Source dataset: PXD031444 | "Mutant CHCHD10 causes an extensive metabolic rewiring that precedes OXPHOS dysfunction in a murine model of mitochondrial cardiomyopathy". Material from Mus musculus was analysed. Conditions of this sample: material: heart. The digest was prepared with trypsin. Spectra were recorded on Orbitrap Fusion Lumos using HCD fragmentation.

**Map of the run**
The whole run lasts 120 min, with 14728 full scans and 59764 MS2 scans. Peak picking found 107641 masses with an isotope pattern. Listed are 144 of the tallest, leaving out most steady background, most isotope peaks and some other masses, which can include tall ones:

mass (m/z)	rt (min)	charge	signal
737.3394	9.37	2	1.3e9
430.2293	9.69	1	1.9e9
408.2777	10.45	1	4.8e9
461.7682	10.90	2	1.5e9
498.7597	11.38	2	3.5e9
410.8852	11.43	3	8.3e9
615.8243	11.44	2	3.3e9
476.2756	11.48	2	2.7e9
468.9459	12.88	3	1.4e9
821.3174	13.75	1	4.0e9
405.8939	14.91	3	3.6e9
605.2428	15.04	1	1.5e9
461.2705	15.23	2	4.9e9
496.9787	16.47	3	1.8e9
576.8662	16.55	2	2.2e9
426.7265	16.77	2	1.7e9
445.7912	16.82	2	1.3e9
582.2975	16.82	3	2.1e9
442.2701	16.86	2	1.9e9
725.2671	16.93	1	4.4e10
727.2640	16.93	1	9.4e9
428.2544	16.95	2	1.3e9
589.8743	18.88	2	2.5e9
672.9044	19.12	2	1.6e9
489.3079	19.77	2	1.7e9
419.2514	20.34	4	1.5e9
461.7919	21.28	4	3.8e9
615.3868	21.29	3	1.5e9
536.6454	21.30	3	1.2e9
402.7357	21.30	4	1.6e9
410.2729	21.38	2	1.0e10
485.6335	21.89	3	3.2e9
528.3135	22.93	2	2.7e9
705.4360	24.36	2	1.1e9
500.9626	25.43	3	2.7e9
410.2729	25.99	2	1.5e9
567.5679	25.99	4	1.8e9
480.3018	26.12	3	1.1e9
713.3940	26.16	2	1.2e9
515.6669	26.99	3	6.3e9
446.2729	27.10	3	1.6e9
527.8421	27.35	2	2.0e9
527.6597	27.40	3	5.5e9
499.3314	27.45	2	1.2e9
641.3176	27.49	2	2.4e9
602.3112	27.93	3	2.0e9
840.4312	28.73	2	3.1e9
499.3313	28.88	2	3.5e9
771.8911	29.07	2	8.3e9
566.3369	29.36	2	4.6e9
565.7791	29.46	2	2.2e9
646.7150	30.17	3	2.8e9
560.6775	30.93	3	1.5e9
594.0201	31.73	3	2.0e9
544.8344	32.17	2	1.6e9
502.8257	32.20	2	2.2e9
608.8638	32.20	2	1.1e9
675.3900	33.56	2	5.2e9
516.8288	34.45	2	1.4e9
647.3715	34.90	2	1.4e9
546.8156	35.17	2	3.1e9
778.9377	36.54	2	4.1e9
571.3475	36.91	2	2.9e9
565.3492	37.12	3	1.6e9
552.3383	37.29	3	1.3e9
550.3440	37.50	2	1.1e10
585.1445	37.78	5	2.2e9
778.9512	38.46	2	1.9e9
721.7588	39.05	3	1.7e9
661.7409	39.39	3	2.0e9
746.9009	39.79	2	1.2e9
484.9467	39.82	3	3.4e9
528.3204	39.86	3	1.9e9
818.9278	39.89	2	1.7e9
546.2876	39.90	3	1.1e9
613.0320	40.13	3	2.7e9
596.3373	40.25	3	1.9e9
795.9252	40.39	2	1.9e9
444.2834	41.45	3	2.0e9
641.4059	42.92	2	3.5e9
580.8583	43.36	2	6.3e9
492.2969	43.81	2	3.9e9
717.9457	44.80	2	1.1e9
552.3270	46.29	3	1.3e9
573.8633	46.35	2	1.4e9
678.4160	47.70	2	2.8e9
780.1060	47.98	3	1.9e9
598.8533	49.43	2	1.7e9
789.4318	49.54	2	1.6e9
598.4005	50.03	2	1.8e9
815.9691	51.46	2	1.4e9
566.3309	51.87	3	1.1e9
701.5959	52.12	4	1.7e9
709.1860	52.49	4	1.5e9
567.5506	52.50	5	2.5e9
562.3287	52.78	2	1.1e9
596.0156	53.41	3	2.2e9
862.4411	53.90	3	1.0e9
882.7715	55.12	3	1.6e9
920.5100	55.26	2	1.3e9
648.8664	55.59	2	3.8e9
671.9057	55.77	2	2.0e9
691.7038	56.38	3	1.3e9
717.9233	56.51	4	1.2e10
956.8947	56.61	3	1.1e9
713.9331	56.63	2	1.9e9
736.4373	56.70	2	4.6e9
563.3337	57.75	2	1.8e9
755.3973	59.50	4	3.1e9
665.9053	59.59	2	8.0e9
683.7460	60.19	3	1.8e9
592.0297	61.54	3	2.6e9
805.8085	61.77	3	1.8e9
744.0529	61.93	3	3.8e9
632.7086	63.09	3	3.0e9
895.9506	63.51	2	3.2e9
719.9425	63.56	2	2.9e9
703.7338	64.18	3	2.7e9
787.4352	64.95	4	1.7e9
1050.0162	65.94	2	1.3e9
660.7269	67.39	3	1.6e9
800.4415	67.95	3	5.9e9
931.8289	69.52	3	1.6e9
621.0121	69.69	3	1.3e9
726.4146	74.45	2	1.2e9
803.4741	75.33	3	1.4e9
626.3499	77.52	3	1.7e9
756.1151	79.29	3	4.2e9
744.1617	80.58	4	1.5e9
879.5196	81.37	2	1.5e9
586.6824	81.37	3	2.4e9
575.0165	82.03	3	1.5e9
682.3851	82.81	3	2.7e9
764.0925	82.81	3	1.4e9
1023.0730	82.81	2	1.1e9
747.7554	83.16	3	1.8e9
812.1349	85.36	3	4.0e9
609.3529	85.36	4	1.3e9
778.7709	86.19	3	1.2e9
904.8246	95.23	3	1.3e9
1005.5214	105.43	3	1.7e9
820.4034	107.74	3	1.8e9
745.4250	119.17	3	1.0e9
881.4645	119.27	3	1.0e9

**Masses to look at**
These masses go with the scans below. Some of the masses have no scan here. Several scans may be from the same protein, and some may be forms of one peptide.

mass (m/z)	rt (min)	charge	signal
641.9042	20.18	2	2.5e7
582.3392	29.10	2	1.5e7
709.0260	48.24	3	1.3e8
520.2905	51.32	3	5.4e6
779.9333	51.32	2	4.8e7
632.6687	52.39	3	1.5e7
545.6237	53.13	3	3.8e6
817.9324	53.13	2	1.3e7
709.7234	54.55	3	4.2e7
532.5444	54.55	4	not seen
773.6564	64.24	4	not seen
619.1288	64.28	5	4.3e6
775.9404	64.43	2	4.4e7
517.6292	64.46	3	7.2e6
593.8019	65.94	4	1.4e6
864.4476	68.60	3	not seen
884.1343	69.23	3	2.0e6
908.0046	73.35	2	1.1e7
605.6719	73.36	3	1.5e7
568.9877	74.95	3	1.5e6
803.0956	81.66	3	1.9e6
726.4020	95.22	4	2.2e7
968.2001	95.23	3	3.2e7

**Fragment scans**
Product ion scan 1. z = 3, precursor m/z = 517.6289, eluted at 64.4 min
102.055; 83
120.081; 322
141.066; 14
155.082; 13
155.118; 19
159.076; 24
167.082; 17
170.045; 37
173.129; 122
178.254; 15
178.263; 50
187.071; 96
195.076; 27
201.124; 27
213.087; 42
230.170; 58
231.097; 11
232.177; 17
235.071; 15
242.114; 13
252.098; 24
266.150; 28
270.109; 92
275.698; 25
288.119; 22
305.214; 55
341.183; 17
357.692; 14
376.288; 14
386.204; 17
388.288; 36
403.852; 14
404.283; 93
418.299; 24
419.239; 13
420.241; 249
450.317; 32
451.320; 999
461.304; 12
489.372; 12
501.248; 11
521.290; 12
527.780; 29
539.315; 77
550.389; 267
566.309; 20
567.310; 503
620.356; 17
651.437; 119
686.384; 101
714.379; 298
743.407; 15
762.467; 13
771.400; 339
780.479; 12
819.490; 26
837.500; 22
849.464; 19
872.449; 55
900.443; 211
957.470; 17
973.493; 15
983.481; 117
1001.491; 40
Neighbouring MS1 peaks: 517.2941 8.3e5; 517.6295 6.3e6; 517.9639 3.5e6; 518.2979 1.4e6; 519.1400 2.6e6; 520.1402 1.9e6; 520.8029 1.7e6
Candidate sequences:
1. (+304.21)-DFFGETVK(+304.21) - high
Assignments:
mz,ion
451.320,y1 +K(+304.21)
550.389,y2 +V
275.698,y2++
651.437,y3 +T
780.479,y4 +E
837.500,y5 +G
420.241,b1 +(+304.21)-D
567.310,b2 +F
714.379,b3 +F
771.400,b4 +G
900.443,b5 +E
1001.491,b6 +T
762.467,y4-H2O
819.490,y5-H2O
983.481,b6-H2O
539.315,a2
686.384,a3
743.407,a4
872.449,a5
973.493,a6
159.076,int. GE-CO
173.129,int. TV-CO
187.071,int. GE
201.124,int. TV
213.087,int. ET-H2O
231.097,int. ET
270.109,int. GET-H2O
288.119,int. GET
102.055,imm. E
120.081,imm. F
305.214,whole tag

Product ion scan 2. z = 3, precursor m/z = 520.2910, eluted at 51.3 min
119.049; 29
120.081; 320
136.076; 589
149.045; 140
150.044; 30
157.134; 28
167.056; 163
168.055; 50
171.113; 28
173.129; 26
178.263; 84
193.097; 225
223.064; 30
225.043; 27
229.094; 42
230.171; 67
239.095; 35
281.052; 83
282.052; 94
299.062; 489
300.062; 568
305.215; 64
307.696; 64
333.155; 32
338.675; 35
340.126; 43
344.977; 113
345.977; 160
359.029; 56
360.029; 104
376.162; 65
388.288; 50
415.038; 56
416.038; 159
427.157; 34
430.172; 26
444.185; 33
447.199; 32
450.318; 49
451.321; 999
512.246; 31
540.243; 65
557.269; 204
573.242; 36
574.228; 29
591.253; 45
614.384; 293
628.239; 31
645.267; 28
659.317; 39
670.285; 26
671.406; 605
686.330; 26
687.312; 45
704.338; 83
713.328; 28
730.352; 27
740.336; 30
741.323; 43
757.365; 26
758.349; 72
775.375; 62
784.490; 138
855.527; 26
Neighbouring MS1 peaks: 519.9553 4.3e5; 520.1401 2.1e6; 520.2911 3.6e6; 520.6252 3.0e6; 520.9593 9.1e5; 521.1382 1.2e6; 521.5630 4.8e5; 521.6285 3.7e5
Candidate sequences:
1. LSQNNFALGYK(+304.21) - high
Assignments:
mz,ion
451.321,y1 +K(+304.21)
614.384,y2 +Y
307.696,y2++
671.406,y3 +G
784.490,y4 +L
855.527,y5 +A
557.269,b5
704.338,b6 +F
775.375,b7 +A
540.243,b5-NH3
686.330,b6-H2O
687.312,b6-NH3
757.365,b7-H2O
758.349,b7-NH3
173.129,a2
171.113,int. LG
229.094,int. NN
333.155,int. NFA
376.162,int. NNF
444.185,int. SQNN
447.199,int. NNFA
120.081,imm. F
136.076,imm. Y
305.215,whole tag

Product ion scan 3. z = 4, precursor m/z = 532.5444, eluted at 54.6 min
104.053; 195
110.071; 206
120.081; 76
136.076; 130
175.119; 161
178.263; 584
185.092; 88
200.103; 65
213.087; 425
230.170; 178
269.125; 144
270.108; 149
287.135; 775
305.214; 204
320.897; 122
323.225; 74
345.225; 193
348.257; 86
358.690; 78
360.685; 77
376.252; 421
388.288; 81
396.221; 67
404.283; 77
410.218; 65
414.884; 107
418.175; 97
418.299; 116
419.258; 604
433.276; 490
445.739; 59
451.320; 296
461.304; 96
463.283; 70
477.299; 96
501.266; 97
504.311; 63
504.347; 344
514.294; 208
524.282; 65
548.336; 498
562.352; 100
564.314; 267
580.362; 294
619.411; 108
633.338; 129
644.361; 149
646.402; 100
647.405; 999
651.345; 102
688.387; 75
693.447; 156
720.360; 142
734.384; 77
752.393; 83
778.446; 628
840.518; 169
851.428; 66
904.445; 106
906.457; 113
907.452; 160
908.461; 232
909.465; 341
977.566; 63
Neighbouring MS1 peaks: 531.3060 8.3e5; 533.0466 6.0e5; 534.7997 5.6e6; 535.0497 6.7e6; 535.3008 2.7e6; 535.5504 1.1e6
Candidate sequences:
1. (+304.21)-AGMSTAQAQHFLEK(+304.21) - high
Assignments:
mz,ion
451.320,y1 +K(+304.21)
580.362,y2 +E
693.447,y3 +L
840.518,y4 +F
977.566,y5 +H
688.387,y9++
376.252,b1 +(+304.21)-A
433.276,b2 +G
564.314,b3 +M
651.345,b4 +S
752.393,b5 +T
562.352,y2-H2O
644.361,y8-NH3++
633.338,b4-H2O
734.384,b5-H2O
348.257,a1
104.053,imm. M
110.071,imm. H
120.081,imm. F
305.214,whole tag

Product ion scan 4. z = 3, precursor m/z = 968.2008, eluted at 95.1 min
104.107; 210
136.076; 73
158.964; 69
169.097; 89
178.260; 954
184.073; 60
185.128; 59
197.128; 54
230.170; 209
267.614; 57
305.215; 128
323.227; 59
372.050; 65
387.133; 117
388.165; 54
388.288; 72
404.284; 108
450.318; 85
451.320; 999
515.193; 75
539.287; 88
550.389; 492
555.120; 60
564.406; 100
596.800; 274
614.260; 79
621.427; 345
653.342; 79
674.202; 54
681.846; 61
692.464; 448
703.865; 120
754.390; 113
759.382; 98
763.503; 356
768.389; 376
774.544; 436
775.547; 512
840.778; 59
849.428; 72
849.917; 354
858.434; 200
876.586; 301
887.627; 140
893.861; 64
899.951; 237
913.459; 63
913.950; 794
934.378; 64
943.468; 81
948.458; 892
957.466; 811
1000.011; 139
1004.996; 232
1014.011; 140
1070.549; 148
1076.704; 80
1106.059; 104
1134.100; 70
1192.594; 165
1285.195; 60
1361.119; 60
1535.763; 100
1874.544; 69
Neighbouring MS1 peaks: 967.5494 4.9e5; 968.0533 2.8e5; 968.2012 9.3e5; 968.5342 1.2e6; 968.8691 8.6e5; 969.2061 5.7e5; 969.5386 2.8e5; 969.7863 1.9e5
Candidate sequences:
1. (+304.21)-VWSRDEDITEYQSILAAAVK(+304.21) - high
Assignments:
mz,ion
451.320,y1 +K(+304.21)
550.389,y2 +V
621.427,y3 +A
692.464,y4 +A
763.503,y5 +A
876.586,y6 +L
1076.704,y8 +SI
404.284,b1 +(+304.21)-V
539.287,b6++
1192.594,b7 +D
596.800,b7++
653.342,b8++ +I
703.865,b9++ +T
1535.763,b10 +E
768.389,b10++
849.917,b11++ +Y
913.950,b12++ +Q
957.466,b13++ +S
1014.011,b14++ +I
1070.549,b15++ +L
1106.059,b16++ +A
759.382,b10-H2O++
948.458,b13-H2O++
1004.996,b14-H2O++
185.128,int. LA
136.076,imm. Y
305.215,whole tag

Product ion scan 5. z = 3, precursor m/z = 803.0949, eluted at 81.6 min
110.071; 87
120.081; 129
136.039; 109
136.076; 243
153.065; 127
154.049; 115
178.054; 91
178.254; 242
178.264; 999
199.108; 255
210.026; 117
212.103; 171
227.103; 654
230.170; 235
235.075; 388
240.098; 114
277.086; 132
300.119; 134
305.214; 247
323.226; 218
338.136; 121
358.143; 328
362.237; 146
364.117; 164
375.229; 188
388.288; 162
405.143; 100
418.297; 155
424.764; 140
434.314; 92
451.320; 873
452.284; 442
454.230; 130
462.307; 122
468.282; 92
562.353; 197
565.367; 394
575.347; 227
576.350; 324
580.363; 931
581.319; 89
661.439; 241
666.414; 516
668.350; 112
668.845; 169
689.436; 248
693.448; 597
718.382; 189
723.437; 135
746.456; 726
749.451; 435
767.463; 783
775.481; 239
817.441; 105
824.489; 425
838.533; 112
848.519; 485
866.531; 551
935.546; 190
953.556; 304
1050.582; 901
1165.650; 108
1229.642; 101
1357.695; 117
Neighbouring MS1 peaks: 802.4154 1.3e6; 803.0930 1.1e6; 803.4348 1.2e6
Candidate sequences:
1. (+304.21)-FLTTVSM(+15.99)EQPEMLEK(+304.21) - high
Assignments:
mz,ion
451.320,y1 +K(+304.21)
580.363,y2 +E
693.448,y3 +L
824.489,y4 +M
1050.582,y6 +PE
452.284,b1 +(+304.21)-F
565.367,b2 +L
666.414,b3 +T
767.463,b4 +T
866.531,b5 +V
953.556,b6 +S
1229.642,b8 +M(+15.99)E
1357.695,b9 +Q
562.353,y2-H2O
749.451,b4-H2O
848.519,b5-H2O
935.546,b6-H2O
1165.650,b8-CH4SO
838.533,a5
199.108,int. PE-CO
227.103,int. PE
235.075,int. SM(+15.99)
277.086,int. M(+15.99)E
358.143,int. PEM
364.117,int. SM(+15.99)E
405.143,int. M(+15.99)EQ
120.081,imm. F
305.214,whole tag

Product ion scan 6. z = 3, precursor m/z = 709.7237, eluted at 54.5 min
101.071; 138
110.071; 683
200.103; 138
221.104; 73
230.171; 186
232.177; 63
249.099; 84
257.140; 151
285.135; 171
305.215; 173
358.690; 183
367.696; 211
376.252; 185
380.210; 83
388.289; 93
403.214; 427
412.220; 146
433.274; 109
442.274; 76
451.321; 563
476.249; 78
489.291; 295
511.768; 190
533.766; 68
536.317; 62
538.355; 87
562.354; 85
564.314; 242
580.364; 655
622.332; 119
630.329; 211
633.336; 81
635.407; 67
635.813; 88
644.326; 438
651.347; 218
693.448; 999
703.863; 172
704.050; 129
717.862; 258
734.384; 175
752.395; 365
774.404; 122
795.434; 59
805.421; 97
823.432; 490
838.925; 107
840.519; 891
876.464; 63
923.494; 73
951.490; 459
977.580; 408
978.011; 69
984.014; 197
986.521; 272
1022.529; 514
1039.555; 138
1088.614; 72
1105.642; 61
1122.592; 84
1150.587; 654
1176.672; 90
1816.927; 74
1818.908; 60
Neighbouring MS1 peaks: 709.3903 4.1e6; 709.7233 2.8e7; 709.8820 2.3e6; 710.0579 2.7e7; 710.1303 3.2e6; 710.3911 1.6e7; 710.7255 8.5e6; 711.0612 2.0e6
Same neutral mass as scan 3, at another charge and at about the same time. Shared peaks include that scan's b3, b4, b5, y1, y2, y3, y4 and y5.
Candidate sequences:
1. (+304.21)-AGMSTAQAQHFLEK(+304.21) - high
Assignments:
mz,ion
451.321,y1 +K(+304.21)
580.364,y2 +E
693.448,y3 +L
840.519,y4 +F
977.580,y5 +H
489.291,y5++
1105.642,y6 +Q
1176.672,y7 +A
876.464,y13++
376.252,b1 +(+304.21)-A
433.274,b2 +G
564.314,b3 +M
651.347,b4 +S
752.395,b5 +T
823.432,b6 +A
951.490,b7 +Q
1022.529,b8 +A
1150.587,b9 +Q
644.326,b10++ +H
717.862,b11++ +F
774.404,b12++ +L
838.925,b13++ +E
562.354,y2-H2O
1088.614,y6-NH3
633.336,b4-H2O
734.384,b5-H2O
805.421,b6-H2O
635.813,b10-NH3++
536.317,a3
795.434,a6
923.494,a7
1122.592,a9
704.050,parent-NH3+++
200.103,int. AQ
257.140,int. HF-CO
285.135,int. HF
101.071,imm. Q
110.071,imm. H
305.215,whole tag

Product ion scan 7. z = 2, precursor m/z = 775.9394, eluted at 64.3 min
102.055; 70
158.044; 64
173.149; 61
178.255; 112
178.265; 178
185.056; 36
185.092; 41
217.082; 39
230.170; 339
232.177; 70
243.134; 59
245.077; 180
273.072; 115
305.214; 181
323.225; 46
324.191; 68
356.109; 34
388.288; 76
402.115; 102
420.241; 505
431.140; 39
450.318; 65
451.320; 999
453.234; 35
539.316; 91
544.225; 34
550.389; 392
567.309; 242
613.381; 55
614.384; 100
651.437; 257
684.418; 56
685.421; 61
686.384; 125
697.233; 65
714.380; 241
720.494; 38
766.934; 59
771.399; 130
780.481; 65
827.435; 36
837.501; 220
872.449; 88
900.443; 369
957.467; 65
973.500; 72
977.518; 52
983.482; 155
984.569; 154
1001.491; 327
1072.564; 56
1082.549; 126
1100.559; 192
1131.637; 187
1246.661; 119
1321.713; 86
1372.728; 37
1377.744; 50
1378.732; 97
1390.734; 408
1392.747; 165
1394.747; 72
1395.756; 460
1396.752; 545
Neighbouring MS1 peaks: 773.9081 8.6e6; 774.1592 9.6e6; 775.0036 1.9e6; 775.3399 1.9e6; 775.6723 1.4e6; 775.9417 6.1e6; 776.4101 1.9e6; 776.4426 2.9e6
The same neutral mass as scan 1, in a different charge state and at about the same time. Shared peaks include that scan's b4, b5, b6, y1, y2, y3, y4 and y5.
Candidate sequences:
1. (+304.21)-DFFGETVK(+304.21) - high
Assignments:
mz,ion
451.320,y1 +K(+304.21)
550.389,y2 +V
651.437,y3 +T
780.481,y4 +E
837.501,y5 +G
984.569,y6 +F
1131.637,y7 +F
420.241,b1 +(+304.21)-D
567.309,b2 +F
714.380,b3 +F
771.399,b4 +G
900.443,b5 +E
1001.491,b6 +T
1100.559,b7 +V
983.482,b6-H2O
1082.549,b7-H2O
539.316,a2
686.384,a3
872.449,a5
973.500,a6
1072.564,a7
766.934,parent-H2O++
102.055,imm. E
305.214,whole tag

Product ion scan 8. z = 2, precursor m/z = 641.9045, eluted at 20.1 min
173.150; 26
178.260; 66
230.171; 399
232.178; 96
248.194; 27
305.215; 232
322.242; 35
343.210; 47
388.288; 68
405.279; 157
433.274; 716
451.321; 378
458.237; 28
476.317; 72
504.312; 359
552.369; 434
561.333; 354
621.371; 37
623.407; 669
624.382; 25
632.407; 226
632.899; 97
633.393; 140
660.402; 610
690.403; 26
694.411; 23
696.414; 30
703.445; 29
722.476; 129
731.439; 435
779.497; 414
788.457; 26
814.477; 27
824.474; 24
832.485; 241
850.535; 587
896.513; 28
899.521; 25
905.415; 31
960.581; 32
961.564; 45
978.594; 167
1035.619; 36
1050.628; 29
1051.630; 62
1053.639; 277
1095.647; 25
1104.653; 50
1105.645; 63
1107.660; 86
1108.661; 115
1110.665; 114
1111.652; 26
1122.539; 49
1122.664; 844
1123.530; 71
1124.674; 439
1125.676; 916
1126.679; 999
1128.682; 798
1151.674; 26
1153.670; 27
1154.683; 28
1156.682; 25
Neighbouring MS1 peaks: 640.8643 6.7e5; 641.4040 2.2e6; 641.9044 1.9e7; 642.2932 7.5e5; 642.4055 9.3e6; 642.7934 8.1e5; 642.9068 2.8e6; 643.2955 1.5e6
Candidate sequences:
1. (+304.21)-QAGVATK(+304.21) - high
Assignments:
mz,ion
451.321,y1 +K(+304.21)
552.369,y2 +T
623.407,y3 +A
722.476,y4 +V
779.497,y5 +G
850.535,y6 +A
433.274,b1 +(+304.21)-Q
504.312,b2 +A
561.333,b3 +G
660.402,b4 +V
731.439,b5 +A
832.485,b6 +T
814.477,b6-H2O
405.279,a1
476.317,a2
632.407,a4
703.445,a5
632.899,parent-H2O++
633.393,parent-NH3++
305.215,whole tag

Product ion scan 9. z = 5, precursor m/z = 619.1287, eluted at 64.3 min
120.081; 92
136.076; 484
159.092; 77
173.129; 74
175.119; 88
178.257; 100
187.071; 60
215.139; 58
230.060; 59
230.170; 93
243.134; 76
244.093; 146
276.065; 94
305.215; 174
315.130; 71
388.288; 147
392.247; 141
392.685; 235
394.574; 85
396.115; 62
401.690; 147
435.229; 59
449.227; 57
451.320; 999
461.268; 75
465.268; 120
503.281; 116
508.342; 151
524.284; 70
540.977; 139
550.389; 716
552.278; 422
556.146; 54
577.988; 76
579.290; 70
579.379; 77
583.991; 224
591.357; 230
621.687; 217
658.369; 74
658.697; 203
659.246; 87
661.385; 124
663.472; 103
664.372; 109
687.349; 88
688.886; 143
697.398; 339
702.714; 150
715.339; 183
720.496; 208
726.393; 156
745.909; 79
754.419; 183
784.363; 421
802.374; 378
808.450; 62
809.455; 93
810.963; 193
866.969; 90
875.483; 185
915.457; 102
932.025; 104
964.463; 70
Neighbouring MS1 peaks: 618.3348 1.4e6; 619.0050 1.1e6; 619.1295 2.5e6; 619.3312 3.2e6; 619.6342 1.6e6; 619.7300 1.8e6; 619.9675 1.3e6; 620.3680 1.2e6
Candidate sequences:
1. (+304.21)-SC(+57.02)YSLADQLELNPDFSRPSK(+304.21)R - high
Assignments:
mz,ion
175.119,y1 +R
591.357,y7++
394.574,y7+++
697.398,y9++ +PD
465.268,y9+++
754.419,y10++ +N
503.281,y10+++
810.963,y11++ +L
540.977,y11+++
875.483,y12++ +E
583.991,y12+++
932.025,y13++ +L
621.687,y13+++
664.372,y14+++ +Q
702.714,y15+++ +D
726.393,y16+++ +A
392.247,b1 +(+304.21)-S
552.278,b2 +C(+57.02)
715.339,b3 +Y
802.374,b4 +S
915.457,b5 +L
688.886,y9-NH3++
745.909,y10-NH3++
866.969,y12-NH3++
784.363,b4-H2O
524.284,a2
687.349,a3
187.071,int. AD
215.139,int. LE-CO
243.134,int. LE
244.093,int. DQ
315.130,int. ADQ
120.081,imm. F
136.076,imm. Y
305.215,whole tag

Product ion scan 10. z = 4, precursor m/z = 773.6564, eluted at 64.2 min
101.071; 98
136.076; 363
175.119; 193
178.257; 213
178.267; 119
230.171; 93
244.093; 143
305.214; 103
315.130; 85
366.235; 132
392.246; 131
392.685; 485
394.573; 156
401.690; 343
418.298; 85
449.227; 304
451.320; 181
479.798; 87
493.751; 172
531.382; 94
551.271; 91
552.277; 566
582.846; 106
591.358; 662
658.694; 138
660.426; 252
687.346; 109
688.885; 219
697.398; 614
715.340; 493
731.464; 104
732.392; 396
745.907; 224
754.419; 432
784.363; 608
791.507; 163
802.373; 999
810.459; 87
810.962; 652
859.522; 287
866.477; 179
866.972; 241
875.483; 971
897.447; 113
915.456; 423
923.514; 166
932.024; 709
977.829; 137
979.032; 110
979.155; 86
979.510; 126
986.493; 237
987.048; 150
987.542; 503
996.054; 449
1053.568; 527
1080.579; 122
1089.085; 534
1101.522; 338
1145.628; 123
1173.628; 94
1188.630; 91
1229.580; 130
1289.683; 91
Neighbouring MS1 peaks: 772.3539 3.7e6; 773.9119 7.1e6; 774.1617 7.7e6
The same neutral mass as scan 9, at another charge and at about the same time. Recurring here: that scan's y1, y7++, y7+++, y9++, y10++, y11++, y12++ and y13++.
Candidate sequences:
1. (+304.21)-SC(+57.02)YSLADQLELNPDFSRPSK(+304.21)R - high
Assignments:
mz,ion
175.119,y1 +R
791.507,y4 +PSK(+304.21)
591.358,y7++ +FSR
394.573,y7+++
697.398,y9++ +PD
754.419,y10++ +N
810.962,y11++ +L
875.483,y12++ +E
932.024,y13++ +L
996.054,y14++ +Q
1053.568,y15++ +D
1089.085,y16++ +A
1145.628,y17++ +L
392.246,b1 +(+304.21)-S
552.277,b2 +C(+57.02)
715.340,b3 +Y
802.373,b4 +S
915.456,b5 +L
986.493,b6 +A
1101.522,b7 +D
1229.580,b8 +Q
582.846,y7-NH3++
688.885,y9-NH3++
745.907,y10-NH3++
866.477,y12-H2O++
866.972,y12-NH3++
923.514,y13-NH3++
987.048,y14-H2O++
987.542,y14-NH3++
1080.579,y16-NH3++
784.363,b4-H2O
897.447,b5-H2O
687.346,a3
244.093,int. DQ
315.130,int. ADQ
101.071,imm. Q
136.076,imm. Y
305.214,whole tag

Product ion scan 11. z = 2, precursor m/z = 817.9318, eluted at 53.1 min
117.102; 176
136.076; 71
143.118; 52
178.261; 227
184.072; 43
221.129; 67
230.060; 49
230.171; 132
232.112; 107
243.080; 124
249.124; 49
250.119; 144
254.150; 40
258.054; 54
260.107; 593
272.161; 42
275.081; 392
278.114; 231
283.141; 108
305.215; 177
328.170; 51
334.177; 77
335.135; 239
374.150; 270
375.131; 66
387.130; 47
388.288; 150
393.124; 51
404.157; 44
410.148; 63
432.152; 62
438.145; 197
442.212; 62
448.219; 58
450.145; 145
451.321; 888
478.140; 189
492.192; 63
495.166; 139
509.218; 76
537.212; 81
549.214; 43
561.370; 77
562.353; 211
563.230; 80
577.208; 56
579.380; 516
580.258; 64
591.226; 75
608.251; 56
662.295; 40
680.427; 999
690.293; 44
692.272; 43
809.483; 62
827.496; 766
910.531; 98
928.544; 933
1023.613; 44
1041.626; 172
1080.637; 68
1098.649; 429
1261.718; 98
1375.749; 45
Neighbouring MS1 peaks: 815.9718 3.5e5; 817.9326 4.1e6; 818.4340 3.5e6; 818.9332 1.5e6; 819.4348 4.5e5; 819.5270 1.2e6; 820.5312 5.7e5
Candidate sequences:
1. VC(+57.02)NYGLTFTQK(+304.21) - high
Assignments:
mz,ion
451.321,y1 +K(+304.21)
579.380,y2 +Q
680.427,y3 +T
827.496,y4 +F
928.544,y5 +T
1041.626,y6 +L
1098.649,y7 +G
1261.718,y8 +Y
1375.749,y9 +N
260.107,b2 +VC(+57.02)
374.150,b3 +N
537.212,b4 +Y
561.370,y2-H2O
562.353,y2-NH3
809.483,y4-H2O
910.531,y5-H2O
1023.613,y6-H2O
1080.637,y7-H2O
577.208,b5-NH3
690.293,b6-NH3
232.112,a2
509.218,a4
221.129,int. TF-CO
249.124,int. TF
250.119,int. NY-CO
254.150,int. GLT-H2O
272.161,int. GLT
275.081,int. C(+57.02)N
278.114,int. NY
334.177,int. YGL
335.135,int. NYG
438.145,int. C(+57.02)NY
448.219,int. NYGL
495.166,int. C(+57.02)NYG
136.076,imm. Y
305.215,whole tag

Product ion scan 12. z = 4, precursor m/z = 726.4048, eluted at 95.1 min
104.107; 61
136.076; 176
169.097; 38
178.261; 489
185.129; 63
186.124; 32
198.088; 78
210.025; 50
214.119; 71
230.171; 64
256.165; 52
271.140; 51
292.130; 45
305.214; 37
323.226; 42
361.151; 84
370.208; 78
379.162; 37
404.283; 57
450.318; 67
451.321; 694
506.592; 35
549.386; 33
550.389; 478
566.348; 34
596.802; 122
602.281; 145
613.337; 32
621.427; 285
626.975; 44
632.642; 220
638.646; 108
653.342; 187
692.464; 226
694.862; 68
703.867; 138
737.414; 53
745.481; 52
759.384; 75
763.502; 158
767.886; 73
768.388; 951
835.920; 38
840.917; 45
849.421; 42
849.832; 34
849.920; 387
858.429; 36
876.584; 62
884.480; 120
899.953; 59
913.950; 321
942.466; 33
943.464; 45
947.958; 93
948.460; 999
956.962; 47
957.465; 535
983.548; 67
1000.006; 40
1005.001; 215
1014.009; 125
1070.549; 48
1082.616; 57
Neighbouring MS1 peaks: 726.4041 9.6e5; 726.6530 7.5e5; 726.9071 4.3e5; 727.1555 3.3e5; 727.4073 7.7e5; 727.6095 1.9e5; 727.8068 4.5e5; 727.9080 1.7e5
The same neutral mass as scan 4, in a different charge state and at about the same time. Shared peaks include that scan's b14++, b15++, y1, y2, y3, y4, y5 and y6.
Candidate sequences:
1. (+304.21)-VWSRDEDITEYQSILAAAVK(+304.21) - high
Assignments:
mz,ion
451.321,y1 +K(+304.21)
550.389,y2 +V
621.427,y3 +A
692.464,y4 +A
763.502,y5 +A
876.584,y6 +L
404.283,b1 +(+304.21)-V
596.802,b7++
653.342,b8++ +I
703.867,b9++ +T
768.388,b10++ +E
849.920,b11++ +Y
913.950,b12++ +Q
957.465,b13++ +S
1014.009,b14++ +I
1070.549,b15++ +L
694.862,b9-H2O++
759.384,b10-H2O++
840.917,b11-H2O++
948.460,b13-H2O++
1005.001,b14-H2O++
185.129,int. LA
214.119,int. AAA
256.165,int. LAA
292.130,int. YQ
361.151,int. YQS-H2O
379.162,int. YQS
136.076,imm. Y
305.214,whole tag

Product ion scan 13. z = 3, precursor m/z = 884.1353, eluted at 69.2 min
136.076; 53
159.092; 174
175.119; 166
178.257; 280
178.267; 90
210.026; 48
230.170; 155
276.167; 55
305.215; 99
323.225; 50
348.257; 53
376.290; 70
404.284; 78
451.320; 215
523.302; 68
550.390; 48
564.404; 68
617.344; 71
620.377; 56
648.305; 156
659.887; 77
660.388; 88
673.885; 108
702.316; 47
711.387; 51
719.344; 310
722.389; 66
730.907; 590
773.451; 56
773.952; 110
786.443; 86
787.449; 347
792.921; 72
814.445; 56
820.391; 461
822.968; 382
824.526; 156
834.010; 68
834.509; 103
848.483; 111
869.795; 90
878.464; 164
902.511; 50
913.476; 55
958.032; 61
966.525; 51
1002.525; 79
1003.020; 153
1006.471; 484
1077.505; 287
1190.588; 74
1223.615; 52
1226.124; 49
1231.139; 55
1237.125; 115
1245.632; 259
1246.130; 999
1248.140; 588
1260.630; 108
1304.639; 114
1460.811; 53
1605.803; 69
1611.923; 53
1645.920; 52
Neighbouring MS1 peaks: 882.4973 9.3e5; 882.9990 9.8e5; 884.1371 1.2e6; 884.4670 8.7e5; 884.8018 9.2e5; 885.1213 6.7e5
Candidate sequences:
1. (+304.21)-VNERIETSINLAWTAGSNNTR - high
Assignments:
mz,ion
175.119,y1 +R
276.167,y2 +T
648.305,y6
719.344,y7 +A
820.391,y8 +T
1006.471,y9 +W
1077.505,y10 +A
1190.588,y11 +L
1304.639,y12 +N
1605.803,y15 +TSI
1002.525,y18++ +RIE
404.284,b1 +(+304.21)-V
523.302,b6++
617.344,b8++ +TS
673.885,b9++ +I
1460.811,b10 +N
730.907,b10++
787.449,b11++ +L
822.968,b12++ +A
966.525,b14++ +WT
702.316,y7-NH3
786.443,b4-NH3
722.389,b10-NH3++
376.290,a1
878.464,parent-NH3+++
159.092,imm. W
305.215,whole tag
1003.020,y18++ M+1

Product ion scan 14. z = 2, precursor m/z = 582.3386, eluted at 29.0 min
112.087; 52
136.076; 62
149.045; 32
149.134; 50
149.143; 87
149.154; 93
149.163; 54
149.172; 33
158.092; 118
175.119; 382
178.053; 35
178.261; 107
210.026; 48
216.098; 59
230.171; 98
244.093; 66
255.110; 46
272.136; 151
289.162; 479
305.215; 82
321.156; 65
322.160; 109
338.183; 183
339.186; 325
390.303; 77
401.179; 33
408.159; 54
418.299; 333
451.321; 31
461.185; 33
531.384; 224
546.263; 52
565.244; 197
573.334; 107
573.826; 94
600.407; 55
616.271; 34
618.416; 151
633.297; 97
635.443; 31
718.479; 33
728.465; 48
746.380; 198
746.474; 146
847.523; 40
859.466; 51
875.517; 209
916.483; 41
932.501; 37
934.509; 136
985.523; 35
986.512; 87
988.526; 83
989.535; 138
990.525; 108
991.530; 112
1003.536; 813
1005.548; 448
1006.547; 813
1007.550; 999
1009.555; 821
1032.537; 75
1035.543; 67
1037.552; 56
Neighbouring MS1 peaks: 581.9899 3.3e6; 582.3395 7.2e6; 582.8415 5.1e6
Candidate sequences:
1. (+304.21)-LLSQENR - high
Assignments:
mz,ion
175.119,y1 +R
289.162,y2 +N
546.263,y4 +QE
633.297,y5 +S
746.380,y6 +L
418.299,b1 +(+304.21)-L
531.384,b2 +L
618.416,b3 +S
746.474,b4 +Q
875.517,b5 +E
158.092,y1-NH3
272.136,y2-NH3
401.179,y3-NH3
616.271,y5-NH3
600.407,b3-H2O
728.465,b4-H2O
390.303,a1
718.479,a4
847.523,a5
573.334,parent-H2O++
573.826,parent-NH3++
112.087,imm. R-NH3
305.215,whole tag

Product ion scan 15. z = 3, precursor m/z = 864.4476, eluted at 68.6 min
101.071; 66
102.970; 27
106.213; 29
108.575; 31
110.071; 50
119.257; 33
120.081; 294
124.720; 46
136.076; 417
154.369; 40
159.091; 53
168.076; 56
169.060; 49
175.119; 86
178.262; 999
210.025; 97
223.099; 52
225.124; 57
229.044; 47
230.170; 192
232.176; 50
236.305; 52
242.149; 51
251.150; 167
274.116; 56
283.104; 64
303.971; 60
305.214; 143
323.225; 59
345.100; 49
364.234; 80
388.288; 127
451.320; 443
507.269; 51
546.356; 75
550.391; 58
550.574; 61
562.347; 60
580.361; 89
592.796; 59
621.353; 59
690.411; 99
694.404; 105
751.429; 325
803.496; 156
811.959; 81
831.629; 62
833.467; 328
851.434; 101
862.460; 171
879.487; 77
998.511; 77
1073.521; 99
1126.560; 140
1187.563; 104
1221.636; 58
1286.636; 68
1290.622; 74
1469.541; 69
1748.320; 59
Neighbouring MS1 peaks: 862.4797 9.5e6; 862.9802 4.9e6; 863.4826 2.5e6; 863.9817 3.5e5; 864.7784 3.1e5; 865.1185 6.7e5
Candidate sequences:
1. LHLQQSGSFQYYFLQGNEK(+304.21) - high
Assignments:
mz,ion
451.320,y1 +K(+304.21)
580.361,y2 +E
694.404,y3 +N
751.429,y4 +G
879.487,y5 +Q
251.150,b2 +LH
364.234,b3 +L
851.434,b8
998.511,b9 +F
1126.560,b10 +Q
562.347,y2-H2O
862.460,y5-NH3
507.269,int. HLQQ
101.071,imm. Q
110.071,imm. H
120.081,imm. F
136.076,imm. Y
305.214,whole tag

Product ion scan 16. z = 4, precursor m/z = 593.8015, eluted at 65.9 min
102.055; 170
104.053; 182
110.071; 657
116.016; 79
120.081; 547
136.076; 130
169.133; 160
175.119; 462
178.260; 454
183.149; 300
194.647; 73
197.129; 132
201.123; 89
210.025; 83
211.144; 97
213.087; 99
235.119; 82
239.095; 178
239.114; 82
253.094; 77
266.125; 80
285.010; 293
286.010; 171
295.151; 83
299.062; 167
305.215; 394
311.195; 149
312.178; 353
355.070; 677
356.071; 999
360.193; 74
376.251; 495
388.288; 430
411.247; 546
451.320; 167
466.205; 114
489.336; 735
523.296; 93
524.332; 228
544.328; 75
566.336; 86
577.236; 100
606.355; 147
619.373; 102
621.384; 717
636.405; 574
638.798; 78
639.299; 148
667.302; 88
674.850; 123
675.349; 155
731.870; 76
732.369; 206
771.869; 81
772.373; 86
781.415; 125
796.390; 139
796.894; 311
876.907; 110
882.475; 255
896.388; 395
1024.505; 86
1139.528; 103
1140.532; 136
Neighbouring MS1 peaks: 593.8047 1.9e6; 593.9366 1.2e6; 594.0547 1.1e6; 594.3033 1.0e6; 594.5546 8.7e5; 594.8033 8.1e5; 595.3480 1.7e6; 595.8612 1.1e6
Candidate sequences:
1. (+304.21)-ALFMDITHDNEC(+57.02)PIVHR - high
Assignments:
mz,ion
175.119,y1 +R
312.178,y2 +H
411.247,y3 +V
524.332,y4 +I
621.384,y5 +P
311.195,y5++
781.415,y6 +C(+57.02)
1024.505,y8 +NE
1139.528,y9 +D
638.798,y10++ +H
376.251,b1 +(+304.21)-A
489.336,b2 +L
636.405,b3 +F
882.475,b5 +MD
674.850,b9++
731.870,b10++ +N
796.390,b11++ +E
295.151,y2-NH3
183.149,int. PI-CO
211.144,int. PI
239.114,int. TH
253.094,int. HD
102.055,imm. E
104.053,imm. M
110.071,imm. H
120.081,imm. F
305.215,whole tag
675.349,b9++ M+1
1140.532,y9 M+1

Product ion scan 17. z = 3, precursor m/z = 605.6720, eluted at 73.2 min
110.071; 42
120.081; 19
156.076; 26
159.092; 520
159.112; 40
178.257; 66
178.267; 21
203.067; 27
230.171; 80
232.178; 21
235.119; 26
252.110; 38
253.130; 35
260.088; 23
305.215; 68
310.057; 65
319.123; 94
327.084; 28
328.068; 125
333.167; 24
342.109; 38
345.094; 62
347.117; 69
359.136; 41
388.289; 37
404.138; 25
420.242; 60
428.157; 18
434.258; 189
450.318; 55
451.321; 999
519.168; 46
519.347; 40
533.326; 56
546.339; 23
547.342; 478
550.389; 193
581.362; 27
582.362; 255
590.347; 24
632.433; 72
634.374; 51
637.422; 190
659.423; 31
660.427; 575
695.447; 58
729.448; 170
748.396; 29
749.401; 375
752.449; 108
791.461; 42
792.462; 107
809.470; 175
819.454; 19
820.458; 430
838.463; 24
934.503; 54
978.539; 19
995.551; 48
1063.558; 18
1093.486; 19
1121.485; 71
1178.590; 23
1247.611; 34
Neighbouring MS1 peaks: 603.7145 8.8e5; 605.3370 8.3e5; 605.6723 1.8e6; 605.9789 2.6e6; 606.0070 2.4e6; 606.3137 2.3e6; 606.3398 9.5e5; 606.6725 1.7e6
Candidate sequences:
1. (+304.21)-ELIC(+57.02)WGDSVK(+304.21) - high
Assignments:
mz,ion
451.321,y1 +K(+304.21)
550.389,y2 +V
637.422,y3 +S
752.449,y4 +D
809.470,y5 +G
995.551,y6 +W
434.258,b1 +(+304.21)-E
547.342,b2 +L
660.427,b3 +I
820.458,b4 +C(+57.02)
1063.558,b6 +WG
1178.590,b7 +D
791.461,y5-H2O
1247.611,b8-H2O
519.347,a2
632.433,a3
792.462,a4
203.067,int. DS
260.088,int. GDS
319.123,int. C(+57.02)W-CO
347.117,int. C(+57.02)W
359.136,int. WGD
404.138,int. C(+57.02)WG
519.168,int. C(+57.02)WGD
159.092,imm. W
305.215,whole tag

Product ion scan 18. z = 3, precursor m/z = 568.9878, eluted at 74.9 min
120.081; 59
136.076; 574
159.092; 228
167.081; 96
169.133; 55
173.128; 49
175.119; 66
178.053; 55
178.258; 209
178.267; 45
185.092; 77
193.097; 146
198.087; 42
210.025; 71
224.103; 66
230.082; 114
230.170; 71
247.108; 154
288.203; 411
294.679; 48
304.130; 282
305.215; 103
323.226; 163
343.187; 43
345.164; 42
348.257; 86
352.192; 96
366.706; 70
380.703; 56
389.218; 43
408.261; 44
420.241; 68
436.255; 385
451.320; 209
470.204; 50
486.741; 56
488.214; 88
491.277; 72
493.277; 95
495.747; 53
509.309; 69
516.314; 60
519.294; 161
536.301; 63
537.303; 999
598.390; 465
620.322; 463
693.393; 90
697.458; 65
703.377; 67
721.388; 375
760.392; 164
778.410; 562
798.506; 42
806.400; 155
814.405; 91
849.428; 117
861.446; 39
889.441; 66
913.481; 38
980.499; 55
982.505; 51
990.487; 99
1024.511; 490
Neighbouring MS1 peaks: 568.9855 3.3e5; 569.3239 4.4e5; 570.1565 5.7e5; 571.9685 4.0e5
Candidate sequences:
1. (+304.21)-DAEWTTVFK(+304.21) - high
Assignments:
mz,ion
451.320,y1 +K(+304.21)
598.390,y2 +F
697.458,y3 +V
798.506,y4 +T
420.241,b1 +(+304.21)-D
491.277,b2 +A
620.322,b3 +E
806.400,b4 +W
889.441,b5-H2O
990.487,b6-H2O
778.410,a4
488.214,int. AEWT
120.081,imm. F
159.092,imm. W
305.215,whole tag

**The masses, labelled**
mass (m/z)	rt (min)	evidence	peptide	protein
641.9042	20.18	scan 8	(+304.21)-QAGVATK(+304.21)	Agl
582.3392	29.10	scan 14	(+304.21)-LLSQENR	Agl
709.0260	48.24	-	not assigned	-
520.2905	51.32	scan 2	LSQNNFALGYK(+304.21)	Vdac3
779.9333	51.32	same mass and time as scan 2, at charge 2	LSQNNFALGYK(+304.21)	Vdac3
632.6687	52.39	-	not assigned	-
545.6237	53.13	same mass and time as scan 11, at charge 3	VC(+57.02)NYGLTFTQK(+304.21)	Vdac3
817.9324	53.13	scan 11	VC(+57.02)NYGLTFTQK(+304.21)	Vdac3
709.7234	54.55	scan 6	(+304.21)-AGMSTAQAQHFLEK(+304.21)	Gstk1
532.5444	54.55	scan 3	(+304.21)-AGMSTAQAQHFLEK(+304.21)	Gstk1
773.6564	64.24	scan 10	(+304.21)-SC(+57.02)YSLADQLELNPDFSRPSK(+304.21)R	Agl
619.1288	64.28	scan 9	(+304.21)-SC(+57.02)YSLADQLELNPDFSRPSK(+304.21)R	Agl
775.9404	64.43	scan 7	(+304.21)-DFFGETVK(+304.21)	Gstk1
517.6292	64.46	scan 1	(+304.21)-DFFGETVK(+304.21)	Gstk1
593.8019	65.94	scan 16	(+304.21)-ALFMDITHDNEC(+57.02)PIVHR	Agl
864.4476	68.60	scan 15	LHLQQSGSFQYYFLQGNEK(+304.21)	Agl
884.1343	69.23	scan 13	(+304.21)-VNERIETSINLAWTAGSNNTR	Vdac3
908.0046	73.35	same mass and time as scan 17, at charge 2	(+304.21)-ELIC(+57.02)WGDSVK(+304.21)	Agl
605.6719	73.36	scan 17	(+304.21)-ELIC(+57.02)WGDSVK(+304.21)	Agl
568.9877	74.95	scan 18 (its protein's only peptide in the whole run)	(+304.21)-DAEWTTVFK(+304.21)	Arvcf (rests on one peptide)
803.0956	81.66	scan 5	(+304.21)-FLTTVSM(+15.99)EQPEMLEK(+304.21)	Gstk1
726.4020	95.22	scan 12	(+304.21)-VWSRDEDITEYQSILAAAVK(+304.21)	Gstk1
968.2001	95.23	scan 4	(+304.21)-VWSRDEDITEYQSILAAAVK(+304.21)	Gstk1

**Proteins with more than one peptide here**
- Scans 1, 3, 4, 5, 6, 7 and 12: 4 peptides of Glutathione S-transferase kappa 1 (Gstk1, Q9DCM2). These scans cover residues 86-93, 102-116 and 125-158 of its 226 residues.
- Scans 2, 11 and 13: 3 peptides of Non-selective voltage-gated ion channel VDAC3 (Vdac3, Q60931). These scans cover residues 64-74, 164-174 and 198-218 of its 283 residues.
- Scans 8, 9, 10, 14, 15, 16 and 17: 6 peptides of Glycogen debranching enzyme (Agl, F8VPN4). These scans cover residues 83-101, 171-191, 316-322, 483-492, 619-635 and 820-826 of its 1532 residues.